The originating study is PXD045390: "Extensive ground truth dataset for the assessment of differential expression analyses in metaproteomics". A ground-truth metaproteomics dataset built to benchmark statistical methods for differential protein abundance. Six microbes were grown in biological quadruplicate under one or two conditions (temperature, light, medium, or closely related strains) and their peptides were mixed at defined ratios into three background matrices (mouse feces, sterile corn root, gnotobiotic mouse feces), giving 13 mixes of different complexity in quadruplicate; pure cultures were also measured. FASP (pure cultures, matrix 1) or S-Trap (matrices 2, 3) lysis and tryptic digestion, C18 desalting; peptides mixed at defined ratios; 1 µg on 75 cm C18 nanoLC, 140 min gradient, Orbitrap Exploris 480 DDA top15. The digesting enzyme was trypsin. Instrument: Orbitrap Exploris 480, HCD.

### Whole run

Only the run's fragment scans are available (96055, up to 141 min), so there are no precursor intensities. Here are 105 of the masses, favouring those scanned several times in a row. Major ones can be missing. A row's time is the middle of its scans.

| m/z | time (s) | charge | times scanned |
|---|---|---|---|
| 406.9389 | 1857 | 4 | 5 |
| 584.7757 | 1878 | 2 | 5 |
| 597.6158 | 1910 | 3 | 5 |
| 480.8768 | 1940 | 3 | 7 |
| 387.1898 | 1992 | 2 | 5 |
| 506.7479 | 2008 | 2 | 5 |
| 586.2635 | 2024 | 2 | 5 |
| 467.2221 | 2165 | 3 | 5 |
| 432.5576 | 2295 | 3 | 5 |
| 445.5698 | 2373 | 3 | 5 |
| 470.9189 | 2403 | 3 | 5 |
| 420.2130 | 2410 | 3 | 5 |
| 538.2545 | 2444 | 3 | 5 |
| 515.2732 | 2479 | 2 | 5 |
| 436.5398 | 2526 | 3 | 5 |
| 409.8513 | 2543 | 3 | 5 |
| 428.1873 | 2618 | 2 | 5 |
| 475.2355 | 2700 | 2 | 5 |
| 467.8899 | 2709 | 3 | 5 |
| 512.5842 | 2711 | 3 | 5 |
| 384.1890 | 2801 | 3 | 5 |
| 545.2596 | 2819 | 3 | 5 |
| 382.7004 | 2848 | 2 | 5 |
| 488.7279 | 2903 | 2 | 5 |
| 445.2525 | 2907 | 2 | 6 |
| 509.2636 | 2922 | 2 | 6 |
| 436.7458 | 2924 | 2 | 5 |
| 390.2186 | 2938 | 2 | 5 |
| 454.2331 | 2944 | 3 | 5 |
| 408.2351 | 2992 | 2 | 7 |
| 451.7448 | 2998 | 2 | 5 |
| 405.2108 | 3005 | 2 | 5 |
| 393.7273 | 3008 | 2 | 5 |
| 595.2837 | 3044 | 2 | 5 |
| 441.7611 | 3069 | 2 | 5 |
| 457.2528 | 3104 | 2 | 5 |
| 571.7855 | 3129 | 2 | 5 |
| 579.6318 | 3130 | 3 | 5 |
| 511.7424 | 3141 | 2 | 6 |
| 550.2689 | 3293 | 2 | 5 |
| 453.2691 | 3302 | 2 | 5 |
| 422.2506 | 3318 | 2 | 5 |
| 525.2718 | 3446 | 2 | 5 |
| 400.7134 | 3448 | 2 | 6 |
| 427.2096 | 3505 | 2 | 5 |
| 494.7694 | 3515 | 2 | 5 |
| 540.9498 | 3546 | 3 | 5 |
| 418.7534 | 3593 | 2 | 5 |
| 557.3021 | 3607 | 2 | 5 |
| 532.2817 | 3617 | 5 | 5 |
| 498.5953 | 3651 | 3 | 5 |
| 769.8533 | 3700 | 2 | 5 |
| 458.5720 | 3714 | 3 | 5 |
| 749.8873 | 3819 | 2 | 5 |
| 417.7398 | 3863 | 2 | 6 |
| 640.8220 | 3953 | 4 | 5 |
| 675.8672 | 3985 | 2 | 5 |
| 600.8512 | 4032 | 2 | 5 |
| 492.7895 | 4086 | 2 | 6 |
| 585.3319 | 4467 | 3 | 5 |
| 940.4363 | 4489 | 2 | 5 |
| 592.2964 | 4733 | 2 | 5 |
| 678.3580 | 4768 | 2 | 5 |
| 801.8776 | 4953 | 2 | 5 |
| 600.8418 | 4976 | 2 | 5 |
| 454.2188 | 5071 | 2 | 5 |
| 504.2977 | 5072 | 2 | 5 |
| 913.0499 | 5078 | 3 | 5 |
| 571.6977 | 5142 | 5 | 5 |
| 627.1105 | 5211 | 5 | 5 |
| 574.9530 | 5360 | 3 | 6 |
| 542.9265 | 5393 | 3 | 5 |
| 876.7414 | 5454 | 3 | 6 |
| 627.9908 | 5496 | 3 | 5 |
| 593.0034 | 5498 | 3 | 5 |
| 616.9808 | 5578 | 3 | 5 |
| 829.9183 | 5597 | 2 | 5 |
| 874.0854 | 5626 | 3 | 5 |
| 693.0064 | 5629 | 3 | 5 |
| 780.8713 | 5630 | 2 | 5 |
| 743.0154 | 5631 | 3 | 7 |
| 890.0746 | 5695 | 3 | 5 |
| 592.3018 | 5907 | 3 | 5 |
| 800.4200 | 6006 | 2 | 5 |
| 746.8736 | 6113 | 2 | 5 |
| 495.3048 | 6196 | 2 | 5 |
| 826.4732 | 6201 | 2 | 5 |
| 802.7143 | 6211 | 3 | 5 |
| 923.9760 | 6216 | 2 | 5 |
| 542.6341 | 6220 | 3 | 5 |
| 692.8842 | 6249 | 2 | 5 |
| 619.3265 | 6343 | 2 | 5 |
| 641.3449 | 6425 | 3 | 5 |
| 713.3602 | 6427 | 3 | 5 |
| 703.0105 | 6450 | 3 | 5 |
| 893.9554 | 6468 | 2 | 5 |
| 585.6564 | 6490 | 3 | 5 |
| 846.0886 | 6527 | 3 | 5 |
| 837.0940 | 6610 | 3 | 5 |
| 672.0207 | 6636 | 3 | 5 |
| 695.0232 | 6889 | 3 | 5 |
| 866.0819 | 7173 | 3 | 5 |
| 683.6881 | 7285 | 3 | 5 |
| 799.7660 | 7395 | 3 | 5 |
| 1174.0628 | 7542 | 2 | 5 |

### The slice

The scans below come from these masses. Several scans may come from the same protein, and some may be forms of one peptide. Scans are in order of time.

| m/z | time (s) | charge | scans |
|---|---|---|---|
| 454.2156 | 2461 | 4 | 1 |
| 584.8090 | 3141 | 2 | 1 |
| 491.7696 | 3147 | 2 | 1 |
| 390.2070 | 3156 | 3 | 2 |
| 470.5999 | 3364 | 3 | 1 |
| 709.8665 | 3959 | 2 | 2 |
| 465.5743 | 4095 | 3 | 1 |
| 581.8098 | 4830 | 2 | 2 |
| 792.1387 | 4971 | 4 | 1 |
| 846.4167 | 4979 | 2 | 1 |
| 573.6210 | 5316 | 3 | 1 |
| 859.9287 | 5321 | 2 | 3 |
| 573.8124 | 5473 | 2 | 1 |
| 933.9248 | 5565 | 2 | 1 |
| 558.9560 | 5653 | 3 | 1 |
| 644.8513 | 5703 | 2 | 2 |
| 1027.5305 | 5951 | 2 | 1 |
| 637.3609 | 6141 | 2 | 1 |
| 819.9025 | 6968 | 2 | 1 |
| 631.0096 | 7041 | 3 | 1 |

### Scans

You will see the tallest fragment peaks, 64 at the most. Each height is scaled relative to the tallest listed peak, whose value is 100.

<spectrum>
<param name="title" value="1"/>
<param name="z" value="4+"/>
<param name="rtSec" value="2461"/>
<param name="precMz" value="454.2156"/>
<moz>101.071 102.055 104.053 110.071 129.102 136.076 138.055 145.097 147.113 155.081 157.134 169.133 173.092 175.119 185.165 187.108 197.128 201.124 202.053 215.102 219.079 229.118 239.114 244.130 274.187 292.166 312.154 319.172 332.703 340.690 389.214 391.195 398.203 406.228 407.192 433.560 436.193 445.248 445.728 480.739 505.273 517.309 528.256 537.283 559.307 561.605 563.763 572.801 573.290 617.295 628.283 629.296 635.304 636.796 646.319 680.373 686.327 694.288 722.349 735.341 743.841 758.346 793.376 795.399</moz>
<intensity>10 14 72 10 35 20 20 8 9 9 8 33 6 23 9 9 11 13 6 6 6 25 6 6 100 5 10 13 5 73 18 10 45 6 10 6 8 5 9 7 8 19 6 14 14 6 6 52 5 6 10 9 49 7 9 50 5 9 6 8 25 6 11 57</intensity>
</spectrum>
Interpretation: not identified
A peptide near this m/z would explain some peaks: IDYKDVR (2+), giving y_1 at 175.119 | b_2 at 229.118 | y_2 at 274.187 | y_3 at 389.214 | y_4 at 517.309 | b_5 at 635.304 | y_5 at 680.373 | y_6 at 795.399

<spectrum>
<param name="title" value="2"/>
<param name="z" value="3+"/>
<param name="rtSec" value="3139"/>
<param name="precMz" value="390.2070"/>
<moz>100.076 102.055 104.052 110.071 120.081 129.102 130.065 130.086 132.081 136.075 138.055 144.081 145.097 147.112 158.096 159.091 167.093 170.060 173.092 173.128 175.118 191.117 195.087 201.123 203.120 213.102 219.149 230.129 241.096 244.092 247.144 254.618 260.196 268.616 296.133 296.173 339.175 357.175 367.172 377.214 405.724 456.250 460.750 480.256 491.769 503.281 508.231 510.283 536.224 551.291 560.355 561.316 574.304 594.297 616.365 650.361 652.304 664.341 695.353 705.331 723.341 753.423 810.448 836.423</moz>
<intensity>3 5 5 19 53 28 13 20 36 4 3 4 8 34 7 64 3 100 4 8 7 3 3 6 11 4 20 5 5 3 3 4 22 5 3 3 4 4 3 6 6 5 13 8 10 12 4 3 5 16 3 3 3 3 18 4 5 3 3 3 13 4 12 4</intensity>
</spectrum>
Interpretation: WATGHLNELK (secure, 99%)
From: GFO/IDH/MocA family oxidoreductase (RL3685, Q1MD05, Rhizobium johnstonii)
Matched peaks: imm. E at 102.055 | imm. H at 110.071 | y_1-18 at 129.102 | y_1-17 at 130.086 | y_1 at 147.112 | imm. W at 159.091 | a_2 at 230.129 | y_2 at 260.196 | int. TGH at 296.133 | int. LNE at 357.175 | int. ATGH at 367.172 | y_6(2+) at 377.214 | y_7(2+) at 405.724 | y_8(2+) at 456.250 | y_9(2+) at 491.769 | y_4 at 503.281 | y_5 at 616.365 | y_6 at 753.423 | y_7 at 810.448

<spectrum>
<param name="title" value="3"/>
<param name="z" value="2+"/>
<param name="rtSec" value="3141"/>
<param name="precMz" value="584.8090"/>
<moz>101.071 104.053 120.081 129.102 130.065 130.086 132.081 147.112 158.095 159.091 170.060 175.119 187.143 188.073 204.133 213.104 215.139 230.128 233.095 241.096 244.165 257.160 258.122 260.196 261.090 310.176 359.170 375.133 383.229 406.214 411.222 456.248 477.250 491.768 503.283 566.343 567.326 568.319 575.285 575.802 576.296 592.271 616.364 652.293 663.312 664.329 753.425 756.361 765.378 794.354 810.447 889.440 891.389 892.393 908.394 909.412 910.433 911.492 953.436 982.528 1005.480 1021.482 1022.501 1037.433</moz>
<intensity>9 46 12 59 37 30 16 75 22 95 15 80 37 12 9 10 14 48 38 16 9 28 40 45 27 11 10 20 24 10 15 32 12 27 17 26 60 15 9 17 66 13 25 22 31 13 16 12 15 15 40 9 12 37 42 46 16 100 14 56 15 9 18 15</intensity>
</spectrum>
The same neutral mass as scan 2, in a different charge state and at about the same time. Shared peaks include scan 2's y_1, y_2, y_4, y_5, y_6, y_7, y_8(2+) and y_9(2+).
Interpretation: WATGHLNELK (secure, 99%)
From: GFO/IDH/MocA family oxidoreductase (RL3685, Q1MD05, Rhizobium johnstonii)
Matched peaks: y_1-18 at 129.102 | y_1-17 at 130.086 | y_1 at 147.112 | imm. W at 159.091 | a_2 at 230.128 | b_2 at 258.122 | y_2 at 260.196 | b_3 at 359.170 | y_8(2+) at 456.248 | y_9(2+) at 491.768 | y_4 at 503.283 | parent-18(2+) at 575.802 | parent-17(2+) at 576.296 | y_5 at 616.364 | y_6 at 753.425 | y_7 at 810.447 | b_8-17 at 892.393 | b_8 at 909.412 | y_8 at 911.492 | y_9 at 982.528 | b_9-17 at 1005.480 | b_9 at 1022.501
Probably mixed in: MENMADAMQK (2+), giving b_2 at 261.090 | b_3 at 375.133 | y_4 at 477.250 | y_5 at 592.271 | y_6 at 663.312 | y_7 at 794.354 | y_8 at 908.394 | y_9 at 1037.433

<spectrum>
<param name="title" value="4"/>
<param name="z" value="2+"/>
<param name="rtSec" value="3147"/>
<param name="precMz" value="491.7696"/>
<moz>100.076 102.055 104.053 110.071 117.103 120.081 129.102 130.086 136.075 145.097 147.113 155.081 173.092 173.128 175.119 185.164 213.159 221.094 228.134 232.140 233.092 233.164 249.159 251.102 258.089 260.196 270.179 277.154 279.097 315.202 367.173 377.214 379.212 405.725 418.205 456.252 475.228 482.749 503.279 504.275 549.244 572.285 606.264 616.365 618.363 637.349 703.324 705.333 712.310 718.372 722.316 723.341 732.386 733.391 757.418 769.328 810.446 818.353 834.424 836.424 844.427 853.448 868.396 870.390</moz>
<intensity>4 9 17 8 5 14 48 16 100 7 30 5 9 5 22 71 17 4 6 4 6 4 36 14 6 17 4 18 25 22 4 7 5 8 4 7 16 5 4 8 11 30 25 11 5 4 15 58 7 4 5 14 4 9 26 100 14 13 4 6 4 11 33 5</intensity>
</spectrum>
Relative to scan 2, the neutral mass is about 186.07 Da lighter. Recurring here: scan 2's y_1, y_2, y_4, y_5, y_6(2+), y_7, y_7(2+) and y_8(2+).
Interpretation: ATGHLNELK (secure, 99%)
From: GFO/IDH/MocA family oxidoreductase (RL3685, Q1MD05, Rhizobium johnstonii)
Matched peaks: imm. E at 102.055 | imm. H at 110.071 | y_1-18 at 129.102 | y_1-17 at 130.086 | a_2 at 145.097 | y_1 at 147.113 | b_2-18 at 155.081 | b_2 at 173.092 | y_2 at 260.196 | b_4 at 367.173 | y_6(2+) at 377.214 | y_7(2+) at 405.725 | y_8(2+) at 456.252 | y_4 at 503.279 | y_5 at 616.365 | b_7-18 at 705.333 | b_7 at 723.341 | y_7 at 810.446 | b_8 at 836.424

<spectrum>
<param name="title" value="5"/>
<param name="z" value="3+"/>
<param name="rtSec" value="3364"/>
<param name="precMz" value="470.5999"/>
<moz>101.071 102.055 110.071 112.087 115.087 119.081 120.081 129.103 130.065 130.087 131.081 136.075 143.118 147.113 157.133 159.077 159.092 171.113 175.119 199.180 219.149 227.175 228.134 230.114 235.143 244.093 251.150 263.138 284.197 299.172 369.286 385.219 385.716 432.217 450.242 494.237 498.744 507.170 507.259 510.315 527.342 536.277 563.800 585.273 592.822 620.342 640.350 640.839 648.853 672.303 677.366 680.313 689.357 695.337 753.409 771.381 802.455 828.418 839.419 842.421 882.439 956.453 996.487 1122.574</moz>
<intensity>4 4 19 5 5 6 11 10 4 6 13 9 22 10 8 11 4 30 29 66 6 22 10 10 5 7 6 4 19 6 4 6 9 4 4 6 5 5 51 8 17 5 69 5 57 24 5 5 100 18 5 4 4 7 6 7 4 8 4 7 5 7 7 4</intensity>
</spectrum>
Interpretation: not identified

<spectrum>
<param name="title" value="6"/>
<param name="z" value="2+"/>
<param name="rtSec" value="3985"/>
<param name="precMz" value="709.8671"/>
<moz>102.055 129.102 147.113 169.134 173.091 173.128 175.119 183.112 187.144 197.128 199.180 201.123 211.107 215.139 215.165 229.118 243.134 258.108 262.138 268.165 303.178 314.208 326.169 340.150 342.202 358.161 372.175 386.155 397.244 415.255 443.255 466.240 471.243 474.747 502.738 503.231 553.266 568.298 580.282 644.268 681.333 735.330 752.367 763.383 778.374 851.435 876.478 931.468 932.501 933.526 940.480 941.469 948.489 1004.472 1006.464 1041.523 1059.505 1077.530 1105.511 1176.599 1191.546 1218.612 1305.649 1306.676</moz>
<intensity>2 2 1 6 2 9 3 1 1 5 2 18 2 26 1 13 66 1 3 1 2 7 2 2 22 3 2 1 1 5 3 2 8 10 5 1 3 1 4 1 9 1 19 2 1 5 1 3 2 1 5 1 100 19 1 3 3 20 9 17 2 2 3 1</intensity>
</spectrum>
Interpretation: IEVEPVATNYQR (secure, 99%)
From: GFO/IDH/MocA family oxidoreductase (RL3685, Q1MD05, Rhizobium johnstonii)
Matched peaks: imm. E at 102.055 | int. PV-28 at 169.134 | int. AT at 173.091 | y_1 at 175.119 | int. PV at 197.128 | int. EV-18 at 211.107 | a_2 at 215.139 | int. EV at 229.118 | b_2 at 243.134 | int. PVA at 268.165 | y_2 at 303.178 | a_3 at 314.208 | int. VEP at 326.169 | int. EVE-18 at 340.150 | b_3 at 342.202 | int. EVE at 358.161 | y_3 at 466.240 | b_4 at 471.243 | y_8(2+) at 474.747 | b_5 at 568.298 | y_4 at 580.282 | y_5 at 681.333 | y_6 at 752.367 | y_7 at 851.435 | y_8-17 at 931.468 | y_8 at 948.489 | y_9 at 1077.530 | y_10 at 1176.599 | y_11 at 1305.649
Probably mixed in: SLITPEM(+15.99)QAAVDK (2+), giving y_1 at 147.113 | b_2 at 201.123 | y_2 at 262.138 | b_4 at 415.255 | y_7 at 778.374 | y_9 at 1004.472 | y_10 at 1105.511

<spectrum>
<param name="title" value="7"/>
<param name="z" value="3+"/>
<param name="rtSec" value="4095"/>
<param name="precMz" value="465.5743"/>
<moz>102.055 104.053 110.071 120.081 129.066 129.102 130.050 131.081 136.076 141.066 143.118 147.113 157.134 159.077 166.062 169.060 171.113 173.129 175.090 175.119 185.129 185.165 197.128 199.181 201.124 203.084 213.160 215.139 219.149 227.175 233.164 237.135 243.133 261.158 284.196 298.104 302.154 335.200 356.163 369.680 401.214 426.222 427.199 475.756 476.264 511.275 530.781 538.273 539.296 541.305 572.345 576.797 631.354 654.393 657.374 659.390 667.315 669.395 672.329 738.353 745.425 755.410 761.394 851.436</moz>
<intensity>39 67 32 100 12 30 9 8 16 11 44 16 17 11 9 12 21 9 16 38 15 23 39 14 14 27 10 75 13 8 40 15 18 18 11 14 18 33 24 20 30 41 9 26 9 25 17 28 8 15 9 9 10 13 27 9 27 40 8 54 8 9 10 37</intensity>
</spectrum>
Interpretation: EIMAVLAEHPER (secure, 99%)
From: GFO/IDH/MocA family oxidoreductase (RL0647, Q1MLL2, Rhizobium johnstonii)
Matched peaks: a_1 at 102.055 | imm. M at 104.053 | imm. H at 110.071 | int. AV-28 at 143.118 | int. LA-28 at 157.134 | int. AV at 171.113 | int. MA-28 at 175.090 | y_1 at 175.119 | int. LA at 185.129 | int. VL-28 at 185.165 | int. MA at 203.084 | int. VL at 213.160 | a_2 at 215.139 | b_2 at 243.133 | int. AVL at 284.196 | int. MAV at 302.154 | b_3-18 at 356.163 | y_6(2+) at 369.680 | y_3 at 401.214 | y_7(2+) at 426.222 | b_4-18 at 427.199 | y_8(2+) at 475.756 | y_9(2+) at 511.275 | y_4 at 538.273 | y_10(2+) at 576.797 | y_5 at 667.315 | y_6 at 738.353 | y_7 at 851.436

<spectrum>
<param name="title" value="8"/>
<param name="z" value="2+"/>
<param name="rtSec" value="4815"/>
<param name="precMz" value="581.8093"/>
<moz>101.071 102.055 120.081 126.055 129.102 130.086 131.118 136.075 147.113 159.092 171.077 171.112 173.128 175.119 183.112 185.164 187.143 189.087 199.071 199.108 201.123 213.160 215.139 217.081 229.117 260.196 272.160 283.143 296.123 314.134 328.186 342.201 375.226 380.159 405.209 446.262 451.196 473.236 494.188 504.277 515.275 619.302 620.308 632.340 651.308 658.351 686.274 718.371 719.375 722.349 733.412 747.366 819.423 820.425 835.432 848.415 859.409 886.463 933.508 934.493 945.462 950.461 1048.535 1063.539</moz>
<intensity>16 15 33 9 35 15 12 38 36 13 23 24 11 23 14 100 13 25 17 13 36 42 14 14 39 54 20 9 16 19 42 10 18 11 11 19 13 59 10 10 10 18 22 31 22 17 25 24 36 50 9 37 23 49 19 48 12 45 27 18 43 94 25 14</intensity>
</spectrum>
Interpretation: VLDLAM(+15.99)VTER (secure, 99%)
From: GFO/IDH/MocA family oxidoreductase (RL3685, Q1MD05, Rhizobium johnstonii)
Matched peaks: imm. E at 102.055 | y_1 at 175.119 | a_2 at 185.164 | b_2 at 213.160 | b_3 at 328.186 | int. LDL at 342.201 | y_3 at 405.209 | y_4 at 504.277 | y_5 at 651.308 | y_6-64 at 658.351 | y_6 at 722.349 | y_7 at 835.432 | y_8-64 at 886.463 | y_8 at 950.461 | y_9 at 1063.539
Probably mixed in: ESPTDWADLK (2+), giving y_1 at 147.113 | b_2 at 217.081 | y_2 at 260.196 | b_3 at 314.134 | y_3 at 375.226 | y_4 at 446.262 | y_5 at 632.340 | y_6 at 747.366 | y_7 at 848.415 | y_8 at 945.462

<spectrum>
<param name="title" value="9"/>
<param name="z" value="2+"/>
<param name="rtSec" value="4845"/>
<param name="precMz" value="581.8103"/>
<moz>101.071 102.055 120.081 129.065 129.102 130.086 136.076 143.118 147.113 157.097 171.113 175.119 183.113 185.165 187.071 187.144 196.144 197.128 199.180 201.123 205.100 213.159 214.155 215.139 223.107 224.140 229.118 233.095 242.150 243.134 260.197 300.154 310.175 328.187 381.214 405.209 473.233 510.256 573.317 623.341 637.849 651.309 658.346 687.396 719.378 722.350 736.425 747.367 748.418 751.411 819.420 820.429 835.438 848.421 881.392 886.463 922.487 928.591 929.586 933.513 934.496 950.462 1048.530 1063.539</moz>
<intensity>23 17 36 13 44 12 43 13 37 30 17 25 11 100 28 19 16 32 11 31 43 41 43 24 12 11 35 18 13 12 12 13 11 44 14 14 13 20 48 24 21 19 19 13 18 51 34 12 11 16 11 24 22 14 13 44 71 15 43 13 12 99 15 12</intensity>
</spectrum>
Same precursor as scan 8. Shared peaks include that scan's b_3, y_1, y_3, y_5, y_6, y_7, y_8 and y_9.
Interpretation: VLDLAM(+15.99)VTER (secure, 99%)
From: GFO/IDH/MocA family oxidoreductase (RL3685, Q1MD05, Rhizobium johnstonii)
Matched peaks: imm. E at 102.055 | y_1 at 175.119 | a_2 at 185.165 | b_2 at 213.159 | int. DLA at 300.154 | b_3-18 at 310.175 | b_3 at 328.187 | y_3 at 405.209 | y_5 at 651.309 | y_6 at 722.350 | y_7 at 835.438 | y_8-64 at 886.463 | y_8 at 950.462 | y_9 at 1063.539
Probably mixed in: QIGELIEAYK (2+), giving y_1 at 147.113 | b_2 at 242.150 | y_3 at 381.214 | y_4 at 510.256 | y_5 at 623.341 | y_6 at 736.425 | y_8 at 922.487

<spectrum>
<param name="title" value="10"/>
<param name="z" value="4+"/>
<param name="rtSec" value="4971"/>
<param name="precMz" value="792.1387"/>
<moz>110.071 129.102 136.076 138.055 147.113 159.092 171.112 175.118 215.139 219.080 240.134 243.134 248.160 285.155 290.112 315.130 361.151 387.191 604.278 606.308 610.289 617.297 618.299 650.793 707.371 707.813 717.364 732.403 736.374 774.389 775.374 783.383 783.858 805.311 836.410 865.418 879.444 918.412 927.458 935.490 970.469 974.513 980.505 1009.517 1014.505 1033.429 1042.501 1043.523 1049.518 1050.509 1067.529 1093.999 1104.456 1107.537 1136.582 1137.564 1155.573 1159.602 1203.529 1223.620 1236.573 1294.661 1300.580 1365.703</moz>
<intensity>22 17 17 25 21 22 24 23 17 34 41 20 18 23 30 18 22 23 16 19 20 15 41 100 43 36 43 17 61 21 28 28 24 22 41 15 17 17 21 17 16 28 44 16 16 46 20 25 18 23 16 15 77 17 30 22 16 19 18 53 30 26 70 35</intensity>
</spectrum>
Interpretation: GSLEVIHRPSGSELHGC(+57.02)LGEDVETATWTK (probable, 90%)
From: GFO/IDH/MocA family oxidoreductase (RL3685, Q1MD05, Rhizobium johnstonii)
Matched peaks: imm. H at 110.071 | y_1-18 at 129.102 | y_1 at 147.113 | imm. W at 159.092 | b_3-18 at 240.134 | y_2 at 248.160 | b_4 at 387.191 | y_6 at 707.371 | y_14(2+) at 783.858 | y_7 at 836.410 | y_8 at 935.490 | b_20-18(2+) at 1049.518 | y_9 at 1050.509 | y_11 at 1236.573
Probably mixed in: YSLLELEPPEHTR (2+), giving y_1 at 175.118 | b_5 at 606.308 | y_6 at 736.374 | y_7 at 865.418 | y_9 at 1107.537

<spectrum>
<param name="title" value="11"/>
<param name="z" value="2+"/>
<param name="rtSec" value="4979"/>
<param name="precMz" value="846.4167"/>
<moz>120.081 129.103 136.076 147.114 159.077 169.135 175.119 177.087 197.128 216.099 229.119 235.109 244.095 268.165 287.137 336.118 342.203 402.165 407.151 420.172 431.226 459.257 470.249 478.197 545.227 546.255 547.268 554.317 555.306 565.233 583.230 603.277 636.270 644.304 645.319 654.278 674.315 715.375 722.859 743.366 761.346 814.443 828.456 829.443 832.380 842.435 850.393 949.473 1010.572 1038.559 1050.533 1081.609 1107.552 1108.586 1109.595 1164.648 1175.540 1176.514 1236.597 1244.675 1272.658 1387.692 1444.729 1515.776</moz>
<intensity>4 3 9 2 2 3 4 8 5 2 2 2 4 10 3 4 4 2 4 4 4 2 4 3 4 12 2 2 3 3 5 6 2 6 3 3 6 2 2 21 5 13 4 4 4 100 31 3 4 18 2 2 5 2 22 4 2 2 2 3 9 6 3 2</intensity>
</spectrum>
Interpretation: SGREDVVVPVAYDGASA (secure, 99%)
From: GFO/IDH/MocA family oxidoreductase (RL0647, Q1MLL2, Rhizobium johnstonii)
Matched peaks: imm. Y at 136.076 | y_2-18 at 159.077 | int. VP-28 at 169.135 | y_2 at 177.087 | int. VP at 197.128 | int. GAS at 216.099 | int. AY at 235.109 | int. DGA at 244.095 | int. PVA at 268.165 | y_4-18 at 287.137 | int. YDG at 336.118 | y_5-18 at 402.165 | y_5 at 420.172 | int. PVAY at 431.226 | b_9(2+) at 470.249 | b_5 at 545.227 | int. PVAYD at 546.255 | b_11(2+) at 555.306 | y_6-18 at 565.233 | y_6 at 583.230 | int. PVAYDG at 603.277 | y_7-18 at 636.270 | b_6 at 644.304 | y_7 at 654.278 | a_7 at 715.375 | b_14(2+) at 722.859 | b_7 at 743.366 | a_8 at 814.443 | y_9-18 at 832.380 | b_8 at 842.435 | y_9 at 850.393 | y_10 at 949.473 | b_10 at 1038.559 | b_11 at 1109.595 | b_12 at 1272.658 | b_13 at 1387.692 | b_14 at 1444.729

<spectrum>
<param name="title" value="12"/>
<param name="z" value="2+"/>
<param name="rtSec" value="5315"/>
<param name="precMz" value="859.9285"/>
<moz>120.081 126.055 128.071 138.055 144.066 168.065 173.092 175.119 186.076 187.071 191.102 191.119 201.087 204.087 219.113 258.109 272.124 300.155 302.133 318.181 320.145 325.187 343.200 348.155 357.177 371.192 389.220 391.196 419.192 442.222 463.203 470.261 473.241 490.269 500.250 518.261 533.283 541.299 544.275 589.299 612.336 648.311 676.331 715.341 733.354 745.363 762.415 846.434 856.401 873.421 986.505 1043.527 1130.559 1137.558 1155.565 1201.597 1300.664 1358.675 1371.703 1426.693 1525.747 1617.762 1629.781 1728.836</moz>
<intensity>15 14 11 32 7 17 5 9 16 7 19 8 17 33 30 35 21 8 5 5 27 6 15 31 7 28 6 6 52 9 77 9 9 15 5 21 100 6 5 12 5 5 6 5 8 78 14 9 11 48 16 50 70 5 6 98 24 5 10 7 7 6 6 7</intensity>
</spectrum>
Interpretation: FAEAVASGIQPDPNFR (secure, 99%)
From: GFO/IDH/MocA family oxidoreductase (RL3685, Q1MD05, Rhizobium johnstonii)
Matched peaks: imm. F at 120.081 | int. AE-28 at 173.092 | y_1 at 175.119 | a_2 at 191.119 | int. AE at 201.087 | b_2 at 219.113 | int. AEA at 272.124 | int. EAV at 300.155 | b_3 at 348.155 | int. AEAV at 371.192 | a_4 at 391.196 | b_4 at 419.192 | a_5 at 490.269 | b_5-18 at 500.250 | b_5 at 518.261 | y_4 at 533.283 | b_6 at 589.299 | y_5 at 648.311 | b_7 at 676.331 | b_8-18 at 715.341 | b_8 at 733.354 | y_6 at 745.363 | b_9 at 846.434 | y_7-17 at 856.401 | y_7 at 873.421 | y_8 at 986.505 | y_9 at 1043.527 | y_10 at 1130.559 | y_11 at 1201.597 | y_12 at 1300.664 | y_13 at 1371.703

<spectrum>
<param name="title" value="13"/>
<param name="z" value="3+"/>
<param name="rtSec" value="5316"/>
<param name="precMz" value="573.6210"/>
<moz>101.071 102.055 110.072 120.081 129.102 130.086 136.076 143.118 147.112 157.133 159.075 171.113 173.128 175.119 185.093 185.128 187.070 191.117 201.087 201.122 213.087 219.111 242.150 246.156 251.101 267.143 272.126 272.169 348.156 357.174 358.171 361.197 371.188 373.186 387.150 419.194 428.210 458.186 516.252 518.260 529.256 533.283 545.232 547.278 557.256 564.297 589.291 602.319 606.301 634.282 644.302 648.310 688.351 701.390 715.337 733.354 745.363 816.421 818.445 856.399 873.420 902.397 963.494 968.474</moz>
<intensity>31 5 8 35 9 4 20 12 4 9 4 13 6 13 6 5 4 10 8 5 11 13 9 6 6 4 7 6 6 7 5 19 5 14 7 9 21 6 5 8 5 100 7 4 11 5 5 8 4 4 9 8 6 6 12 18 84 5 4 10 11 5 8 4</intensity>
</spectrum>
Same neutral mass as scan 12, in a different charge state and at about the same time. Shared peaks include scan 12's b_5, b_6, b_8, y_1, y_4, y_5, y_6 and y_7.
Interpretation: FAEAVASGIQPDPNFR (probable, 95%)
From: GFO/IDH/MocA family oxidoreductase (RL3685, Q1MD05, Rhizobium johnstonii)
Matched peaks: imm. Q at 101.071 | imm. E at 102.055 | imm. F at 120.081 | int. AV-28 at 143.118 | int. AS at 159.075 | int. AV at 171.113 | y_1 at 175.119 | int. PD-28 at 185.093 | a_2 at 191.117 | int. AE at 201.087 | int. PD at 213.087 | b_2 at 219.111 | int. IQ at 242.150 | y_4(2+) at 267.143 | int. AEA at 272.126 | b_3 at 348.156 | y_6(2+) at 373.186 | b_4 at 419.194 | y_7-18(2+) at 428.210 | y_4-17 at 516.252 | b_5 at 518.260 | y_4 at 533.283 | b_6 at 589.291 | y_5 at 648.310 | b_8-18 at 715.337 | b_8 at 733.354 | y_6 at 745.363 | y_7-17 at 856.399 | y_7 at 873.420

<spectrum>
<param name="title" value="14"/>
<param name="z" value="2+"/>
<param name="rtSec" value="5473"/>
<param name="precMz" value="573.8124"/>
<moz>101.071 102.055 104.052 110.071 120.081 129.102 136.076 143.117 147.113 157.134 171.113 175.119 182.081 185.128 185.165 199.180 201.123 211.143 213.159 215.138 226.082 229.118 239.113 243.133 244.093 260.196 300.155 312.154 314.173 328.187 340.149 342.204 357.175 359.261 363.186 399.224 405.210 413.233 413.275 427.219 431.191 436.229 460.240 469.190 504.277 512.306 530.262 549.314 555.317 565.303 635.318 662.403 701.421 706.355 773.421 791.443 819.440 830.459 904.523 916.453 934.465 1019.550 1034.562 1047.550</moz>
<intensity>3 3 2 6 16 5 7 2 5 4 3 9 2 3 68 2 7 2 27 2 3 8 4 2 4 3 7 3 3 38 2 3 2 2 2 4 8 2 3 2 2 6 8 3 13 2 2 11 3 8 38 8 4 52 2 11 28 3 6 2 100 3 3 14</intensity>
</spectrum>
Against scan 8, the neutral mass is about 15.99 Da lighter. The peaks in common include that scan's b_2, b_3, y_1, y_3 and y_4. Shifted by that mass: that scan's y_5 to 635.318, y_6 to 706.355, y_7 to 819.440, y_8 to 934.465, y_9 to 1047.550.
Interpretation: VLDLAMVTER (secure, 99%)
From: GFO/IDH/MocA family oxidoreductase (RL3685, Q1MD05, Rhizobium johnstonii)
Matched peaks: imm. E at 102.055 | imm. M at 104.052 | int. LA-28 at 157.134 | y_1 at 175.119 | int. LA at 185.128 | a_2 at 185.165 | int. VT at 201.123 | b_2 at 213.159 | int. LD at 229.118 | int. DLA at 300.155 | b_3 at 328.187 | int. LDL at 342.204 | y_3 at 405.210 | y_4 at 504.277 | b_5 at 512.306 | parent-17(2+) at 565.303 | y_5 at 635.318 | y_6 at 706.355 | y_7 at 819.440 | y_8-18 at 916.453 | y_8 at 934.465 | y_9 at 1047.550
Probably mixed in: QDIEIIFNR (2+), giving b_2 at 244.093 | b_3 at 357.175 | y_3 at 436.229 | y_4 at 549.314 | y_5 at 662.403 | y_6 at 791.443 | y_7 at 904.523 | y_8 at 1019.550

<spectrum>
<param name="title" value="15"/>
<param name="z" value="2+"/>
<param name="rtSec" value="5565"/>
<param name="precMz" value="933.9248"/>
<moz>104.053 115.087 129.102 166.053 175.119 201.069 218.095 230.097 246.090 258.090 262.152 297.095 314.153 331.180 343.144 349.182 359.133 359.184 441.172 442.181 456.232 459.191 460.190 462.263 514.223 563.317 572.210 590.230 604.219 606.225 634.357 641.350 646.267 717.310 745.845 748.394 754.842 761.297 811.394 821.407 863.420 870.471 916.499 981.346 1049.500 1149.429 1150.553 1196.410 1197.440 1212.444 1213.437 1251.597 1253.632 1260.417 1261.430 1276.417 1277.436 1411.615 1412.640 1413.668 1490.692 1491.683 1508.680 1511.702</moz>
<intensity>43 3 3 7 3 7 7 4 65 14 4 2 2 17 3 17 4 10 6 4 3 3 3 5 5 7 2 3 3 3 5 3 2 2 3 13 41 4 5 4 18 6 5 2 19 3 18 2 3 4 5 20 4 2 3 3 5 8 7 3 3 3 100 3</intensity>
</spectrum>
Interpretation: GGMLPC(+57.02)TTWDNATISSR (secure, 99%)
From: GFO/IDH/MocA family oxidoreductase (RL0647, Q1MLL2, Rhizobium johnstonii)
Matched peaks: imm. M at 104.053 | y_1 at 175.119 | a_3 at 218.095 | int. PC(+57.02)-28 at 230.097 | b_3 at 246.090 | int. PC(+57.02) at 258.090 | y_2 at 262.152 | y_3 at 349.182 | b_5 at 456.232 | y_4 at 462.263 | y_5 at 563.317 | y_6 at 634.357 | int. PC(+57.02)TTW at 646.267 | b_7 at 717.310 | y_13-18(2+) at 745.845 | y_7 at 748.394 | y_13(2+) at 754.842 | int. PC(+57.02)TTWD at 761.297 | y_14(2+) at 811.394 | y_8 at 863.420 | y_9 at 1049.500 | y_10 at 1150.553 | y_11 at 1251.597 | y_12 at 1411.615 | y_13-18 at 1490.692 | y_13-17 at 1491.683 | y_13 at 1508.680

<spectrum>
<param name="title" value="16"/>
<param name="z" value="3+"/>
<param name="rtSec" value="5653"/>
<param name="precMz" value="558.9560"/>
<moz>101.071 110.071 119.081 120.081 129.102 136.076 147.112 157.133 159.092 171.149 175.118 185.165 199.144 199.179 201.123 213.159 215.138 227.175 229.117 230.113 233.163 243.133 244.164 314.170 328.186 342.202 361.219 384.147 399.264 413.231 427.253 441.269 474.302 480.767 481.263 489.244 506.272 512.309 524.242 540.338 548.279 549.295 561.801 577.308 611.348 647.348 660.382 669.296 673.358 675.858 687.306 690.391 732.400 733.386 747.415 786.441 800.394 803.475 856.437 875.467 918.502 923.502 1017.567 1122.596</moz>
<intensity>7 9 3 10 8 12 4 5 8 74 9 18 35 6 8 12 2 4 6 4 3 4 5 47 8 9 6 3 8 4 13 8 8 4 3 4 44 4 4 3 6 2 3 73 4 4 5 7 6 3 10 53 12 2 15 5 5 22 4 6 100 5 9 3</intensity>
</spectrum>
Interpretation: HVEASYLQSWLVSR (probable, 90%)
From: GFO/IDH/MocA family oxidoreductase (RL3685, Q1MD05, Rhizobium johnstonii)
Matched peaks: imm. Q at 101.071 | imm. H at 110.071 | imm. Y at 136.076 | imm. W at 159.092 | y_1 at 175.118 | y_3 at 361.219 | y_4 at 474.302 | b_5 at 524.242 | y_5 at 660.382 | b_6-18 at 669.296 | b_6 at 687.306 | y_6 at 747.415 | b_7 at 800.394 | y_7 at 875.467

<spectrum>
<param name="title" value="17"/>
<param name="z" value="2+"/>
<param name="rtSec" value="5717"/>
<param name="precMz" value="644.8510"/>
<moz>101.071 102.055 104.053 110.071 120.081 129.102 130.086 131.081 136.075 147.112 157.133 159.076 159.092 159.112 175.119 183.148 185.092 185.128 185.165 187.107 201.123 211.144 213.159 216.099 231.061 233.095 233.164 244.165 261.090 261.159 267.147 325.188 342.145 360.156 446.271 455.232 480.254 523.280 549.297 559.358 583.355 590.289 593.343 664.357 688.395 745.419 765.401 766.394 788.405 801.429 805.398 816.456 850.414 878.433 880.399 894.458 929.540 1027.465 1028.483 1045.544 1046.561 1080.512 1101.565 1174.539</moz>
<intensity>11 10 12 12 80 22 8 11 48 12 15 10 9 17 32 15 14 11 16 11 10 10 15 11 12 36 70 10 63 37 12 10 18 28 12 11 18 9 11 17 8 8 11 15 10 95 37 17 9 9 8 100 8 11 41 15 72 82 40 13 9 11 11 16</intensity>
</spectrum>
Interpretation: EMVLAGELGTIR (secure, 99%)
From: GFO/IDH/MocA family oxidoreductase (RL3685, Q1MD05, Rhizobium johnstonii)
Matched peaks: a_1 at 102.055 | imm. M at 104.053 | y_1 at 175.119 | a_2 at 233.095 | b_2 at 261.090 | b_3-18 at 342.145 | b_3 at 360.156 | y_4 at 446.271 | b_4-18 at 455.232 | y_5 at 559.358 | y_6 at 688.395 | y_7 at 745.419 | y_8 at 816.456 | y_9 at 929.540

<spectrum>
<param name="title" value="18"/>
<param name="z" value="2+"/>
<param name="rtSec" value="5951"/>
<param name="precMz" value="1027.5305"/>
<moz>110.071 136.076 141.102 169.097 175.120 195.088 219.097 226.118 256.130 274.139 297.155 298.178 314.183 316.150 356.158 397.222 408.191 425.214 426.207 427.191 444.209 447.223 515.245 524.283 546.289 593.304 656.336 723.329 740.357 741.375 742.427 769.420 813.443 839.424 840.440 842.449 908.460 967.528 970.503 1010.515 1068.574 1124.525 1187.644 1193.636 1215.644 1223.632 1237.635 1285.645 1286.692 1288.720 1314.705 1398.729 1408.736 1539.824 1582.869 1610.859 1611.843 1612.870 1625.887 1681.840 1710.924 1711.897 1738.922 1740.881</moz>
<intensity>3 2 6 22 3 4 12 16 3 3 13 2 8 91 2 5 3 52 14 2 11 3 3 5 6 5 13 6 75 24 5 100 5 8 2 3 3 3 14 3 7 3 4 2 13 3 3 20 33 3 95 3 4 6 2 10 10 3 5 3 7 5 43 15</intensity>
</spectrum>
Interpretation: LRDEAAIPTTFVPQAQPAE (secure, 99%)
From: cytochrome-c oxidase (fixN1, Q1M7V0, Rhizobium johnstonii)
Matched peaks: int. PA-28 at 141.102 | int. PA at 169.097 | y_2 at 219.097 | int. PQ at 226.118 | int. PQA at 297.155 | y_3 at 316.150 | int. PQAQ at 425.214 | y_4-17 at 427.191 | y_4 at 444.209 | int. PTTF at 447.223 | y_5 at 515.245 | int. PTTFV at 546.289 | int. PQAQPA at 593.304 | b_6 at 656.336 | y_7-17 at 723.329 | y_7 at 740.357 | b_7 at 769.420 | y_8 at 839.424 | b_9 at 967.528 | b_10 at 1068.574 | a_11 at 1187.644 | b_11 at 1215.644 | y_12 at 1285.645 | b_12 at 1314.705 | y_13 at 1398.729 | b_14 at 1539.824 | a_15 at 1582.869 | b_15 at 1610.859 | a_16 at 1710.924 | b_16 at 1738.922

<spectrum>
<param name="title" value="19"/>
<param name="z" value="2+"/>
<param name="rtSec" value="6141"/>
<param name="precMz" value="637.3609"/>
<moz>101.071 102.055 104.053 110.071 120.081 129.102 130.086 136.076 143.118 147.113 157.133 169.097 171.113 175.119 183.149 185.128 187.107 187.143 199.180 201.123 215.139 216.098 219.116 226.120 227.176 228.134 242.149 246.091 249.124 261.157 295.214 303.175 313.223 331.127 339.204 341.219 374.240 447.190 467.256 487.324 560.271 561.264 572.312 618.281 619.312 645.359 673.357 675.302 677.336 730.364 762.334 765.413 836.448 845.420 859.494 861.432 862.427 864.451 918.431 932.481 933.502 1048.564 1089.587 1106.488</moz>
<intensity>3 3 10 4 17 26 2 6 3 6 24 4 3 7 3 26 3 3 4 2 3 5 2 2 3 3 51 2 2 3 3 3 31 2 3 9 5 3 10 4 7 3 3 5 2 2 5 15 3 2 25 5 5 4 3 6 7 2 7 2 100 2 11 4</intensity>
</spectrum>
Interpretation: ALGVPAYDLLGGK (secure, 99%)
From: Mandelate racemase/muconate lactonising family protein (RL3858, Q1MCI3, Rhizobium johnstonii)
Matched peaks: y_1-18 at 129.102 | y_1-17 at 130.086 | imm. Y at 136.076 | int. LG-28 at 143.118 | y_1 at 147.113 | a_2 at 157.133 | int. PA at 169.097 | int. LG at 171.113 | b_2 at 185.128 | y_2-17 at 187.107 | int. LL-28 at 199.180 | int. LL at 227.176 | int. LGG at 228.134 | b_3 at 242.149 | y_3 at 261.157 | a_4 at 313.223 | b_4 at 341.219 | y_4 at 374.240 | int. PAYD at 447.190 | y_9(2+) at 467.256 | y_5 at 487.324 | int. PAYDL at 560.271 | int. PAYDLL at 673.357 | y_7 at 765.413 | y_8 at 836.448 | y_9 at 933.502 | y_11 at 1089.587
Probably mixed in: NTDLTFIGMGVSGGEEGAR (3+), giving y_1 at 175.119 | b_2 at 216.098 | y_3 at 303.175 | b_3 at 331.127 | y_5 at 561.264 | y_6 at 618.281 | y_7 at 675.302 | y_8 at 762.334 | b_8 at 862.427 | y_10 at 918.431 | y_12 at 1106.488

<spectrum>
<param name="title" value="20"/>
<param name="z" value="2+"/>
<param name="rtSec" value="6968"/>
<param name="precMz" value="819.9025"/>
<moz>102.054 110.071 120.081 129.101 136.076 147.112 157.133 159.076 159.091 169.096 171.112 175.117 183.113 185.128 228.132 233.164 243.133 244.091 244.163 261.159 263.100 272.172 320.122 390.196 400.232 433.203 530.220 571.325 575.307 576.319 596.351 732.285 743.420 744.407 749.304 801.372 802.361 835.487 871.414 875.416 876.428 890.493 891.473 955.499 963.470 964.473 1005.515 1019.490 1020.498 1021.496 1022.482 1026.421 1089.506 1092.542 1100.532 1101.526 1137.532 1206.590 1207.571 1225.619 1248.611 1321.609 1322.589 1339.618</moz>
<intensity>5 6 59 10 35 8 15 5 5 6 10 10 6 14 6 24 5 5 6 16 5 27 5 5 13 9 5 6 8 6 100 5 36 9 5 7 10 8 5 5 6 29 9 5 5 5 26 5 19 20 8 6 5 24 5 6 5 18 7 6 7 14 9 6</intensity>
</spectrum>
Interpretation: LGFDNSDFFPVQPR (secure, 99%)
From: Mandelate racemase/muconate lactonising family protein (RL3858, Q1MCI3, Rhizobium johnstonii)
Matched peaks: imm. F at 120.081 | b_2 at 171.112 | y_1 at 175.117 | int. VQ at 228.132 | int. FD at 263.100 | y_2 at 272.172 | int. GFD at 320.122 | y_3 at 400.232 | b_4 at 433.203 | b_5-17 at 530.220 | y_5 at 596.351 | b_7-17 at 732.285 | y_6 at 743.420 | b_7 at 749.304 | y_7 at 890.493 | y_8 at 1005.515 | b_9-17 at 1026.421 | y_9 at 1092.542 | y_10 at 1206.590 | y_11 at 1321.609

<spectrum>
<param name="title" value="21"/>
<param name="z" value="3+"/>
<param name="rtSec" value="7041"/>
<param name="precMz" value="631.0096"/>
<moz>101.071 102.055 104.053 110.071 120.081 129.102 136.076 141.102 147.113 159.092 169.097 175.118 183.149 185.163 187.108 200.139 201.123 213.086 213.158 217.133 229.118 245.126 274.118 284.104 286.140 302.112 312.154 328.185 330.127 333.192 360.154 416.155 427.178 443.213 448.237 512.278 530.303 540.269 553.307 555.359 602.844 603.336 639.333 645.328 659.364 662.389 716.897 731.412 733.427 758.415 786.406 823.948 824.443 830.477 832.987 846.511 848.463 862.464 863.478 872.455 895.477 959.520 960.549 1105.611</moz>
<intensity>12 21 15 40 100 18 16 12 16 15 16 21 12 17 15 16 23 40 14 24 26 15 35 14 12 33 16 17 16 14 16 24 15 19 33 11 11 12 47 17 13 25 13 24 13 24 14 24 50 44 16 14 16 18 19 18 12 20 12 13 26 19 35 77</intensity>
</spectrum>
Interpretation: FPDVDLVPIHLDNLQR (secure, 99%)
From: Acyltransferase (pRL90201, Q1M938, Rhizobium johnstonii)
Matched peaks: imm. Q at 101.071 | imm. H at 110.071 | imm. F at 120.081 | y_1 at 175.118 | a_2 at 217.133 | b_2 at 245.126 | int. PDV at 312.154 | int. VDL at 328.185 | int. DVD at 330.127 | b_3 at 360.154 | int. PDVD at 427.178 | int. DVDL at 443.213 | y_7(2+) at 448.237 | y_4 at 530.303 | y_9(2+) at 553.307 | y_10(2+) at 602.844 | int. PDVDLV at 639.333 | y_5 at 645.328 | y_12(2+) at 716.897 | y_6 at 758.415 | b_7 at 786.406 | y_14(2+) at 823.948 | y_14(2+) M+1 at 824.443 | y_15-18(2+) at 863.478 | y_7 at 895.477 | y_9 at 1105.611

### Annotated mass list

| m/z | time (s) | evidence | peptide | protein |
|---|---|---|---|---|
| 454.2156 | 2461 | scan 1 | no label | - |
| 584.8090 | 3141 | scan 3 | WATGHLNELK | GFO/IDH/MocA family oxidoreductase (Q1MD05) |
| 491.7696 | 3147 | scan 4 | ATGHLNELK | GFO/IDH/MocA family oxidoreductase (Q1MD05) |
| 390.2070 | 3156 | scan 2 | WATGHLNELK | GFO/IDH/MocA family oxidoreductase (Q1MD05) |
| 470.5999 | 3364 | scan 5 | no label | - |
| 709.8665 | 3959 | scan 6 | IEVEPVATNYQR | GFO/IDH/MocA family oxidoreductase (Q1MD05) |
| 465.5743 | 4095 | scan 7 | EIMAVLAEHPER | GFO/IDH/MocA family oxidoreductase (Q1MLL2) |
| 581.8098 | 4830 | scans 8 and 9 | VLDLAM(+15.99)VTER | GFO/IDH/MocA family oxidoreductase (Q1MD05) |
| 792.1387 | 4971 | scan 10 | GSLEVIHRPSGSELHGC(+57.02)LGEDVETATWTK | GFO/IDH/MocA family oxidoreductase (Q1MD05) |
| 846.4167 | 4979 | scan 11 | SGREDVVVPVAYDGASA | GFO/IDH/MocA family oxidoreductase (Q1MLL2) |
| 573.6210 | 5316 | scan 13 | FAEAVASGIQPDPNFR | GFO/IDH/MocA family oxidoreductase (Q1MD05) |
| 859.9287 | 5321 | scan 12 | FAEAVASGIQPDPNFR | GFO/IDH/MocA family oxidoreductase (Q1MD05) |
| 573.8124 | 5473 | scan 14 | VLDLAMVTER | GFO/IDH/MocA family oxidoreductase (Q1MD05) |
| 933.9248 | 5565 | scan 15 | GGMLPC(+57.02)TTWDNATISSR | GFO/IDH/MocA family oxidoreductase (Q1MLL2) |
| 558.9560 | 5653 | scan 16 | HVEASYLQSWLVSR | GFO/IDH/MocA family oxidoreductase (Q1MD05) |
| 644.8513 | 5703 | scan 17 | EMVLAGELGTIR | GFO/IDH/MocA family oxidoreductase (Q1MD05) |
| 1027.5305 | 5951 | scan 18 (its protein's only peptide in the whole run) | LRDEAAIPTTFVPQAQPAE | fixN1 (rests on one peptide) |
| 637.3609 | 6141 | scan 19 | ALGVPAYDLLGGK | Mandelate racemase/muconate lactonising family protein (Q1MCI3) |
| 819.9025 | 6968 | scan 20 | LGFDNSDFFPVQPR | Mandelate racemase/muconate lactonising family protein (Q1MCI3) |
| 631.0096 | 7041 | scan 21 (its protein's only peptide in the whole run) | FPDVDLVPIHLDNLQR | Acyltransferase (Q1M938) (rests on one peptide) |

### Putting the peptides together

- Scans 2, 3, 4, 6, 8, 9, 10, 12, 13, 14, 16 and 17: 8 peptides of GFO/IDH/MocA family oxidoreductase (RL3685, Q1MD05, Rhizobium johnstonii). These scans cover residues 133-158, 250-259, 267-323 and 331-340 of its 347 residues.
- Scans 7, 11 and 15: 3 peptides of GFO/IDH/MocA family oxidoreductase (RL0647, Q1MLL2, Rhizobium johnstonii). These scans cover residues 116-127, 227-243 and 368-384 of its 384 residues.
- Scans 19 and 20: 2 peptides of Mandelate racemase/muconate lactonising family protein (RL3858, Q1MCI3, Rhizobium johnstonii). These scans cover residues 104-116 and 328-341 of its 387 residues.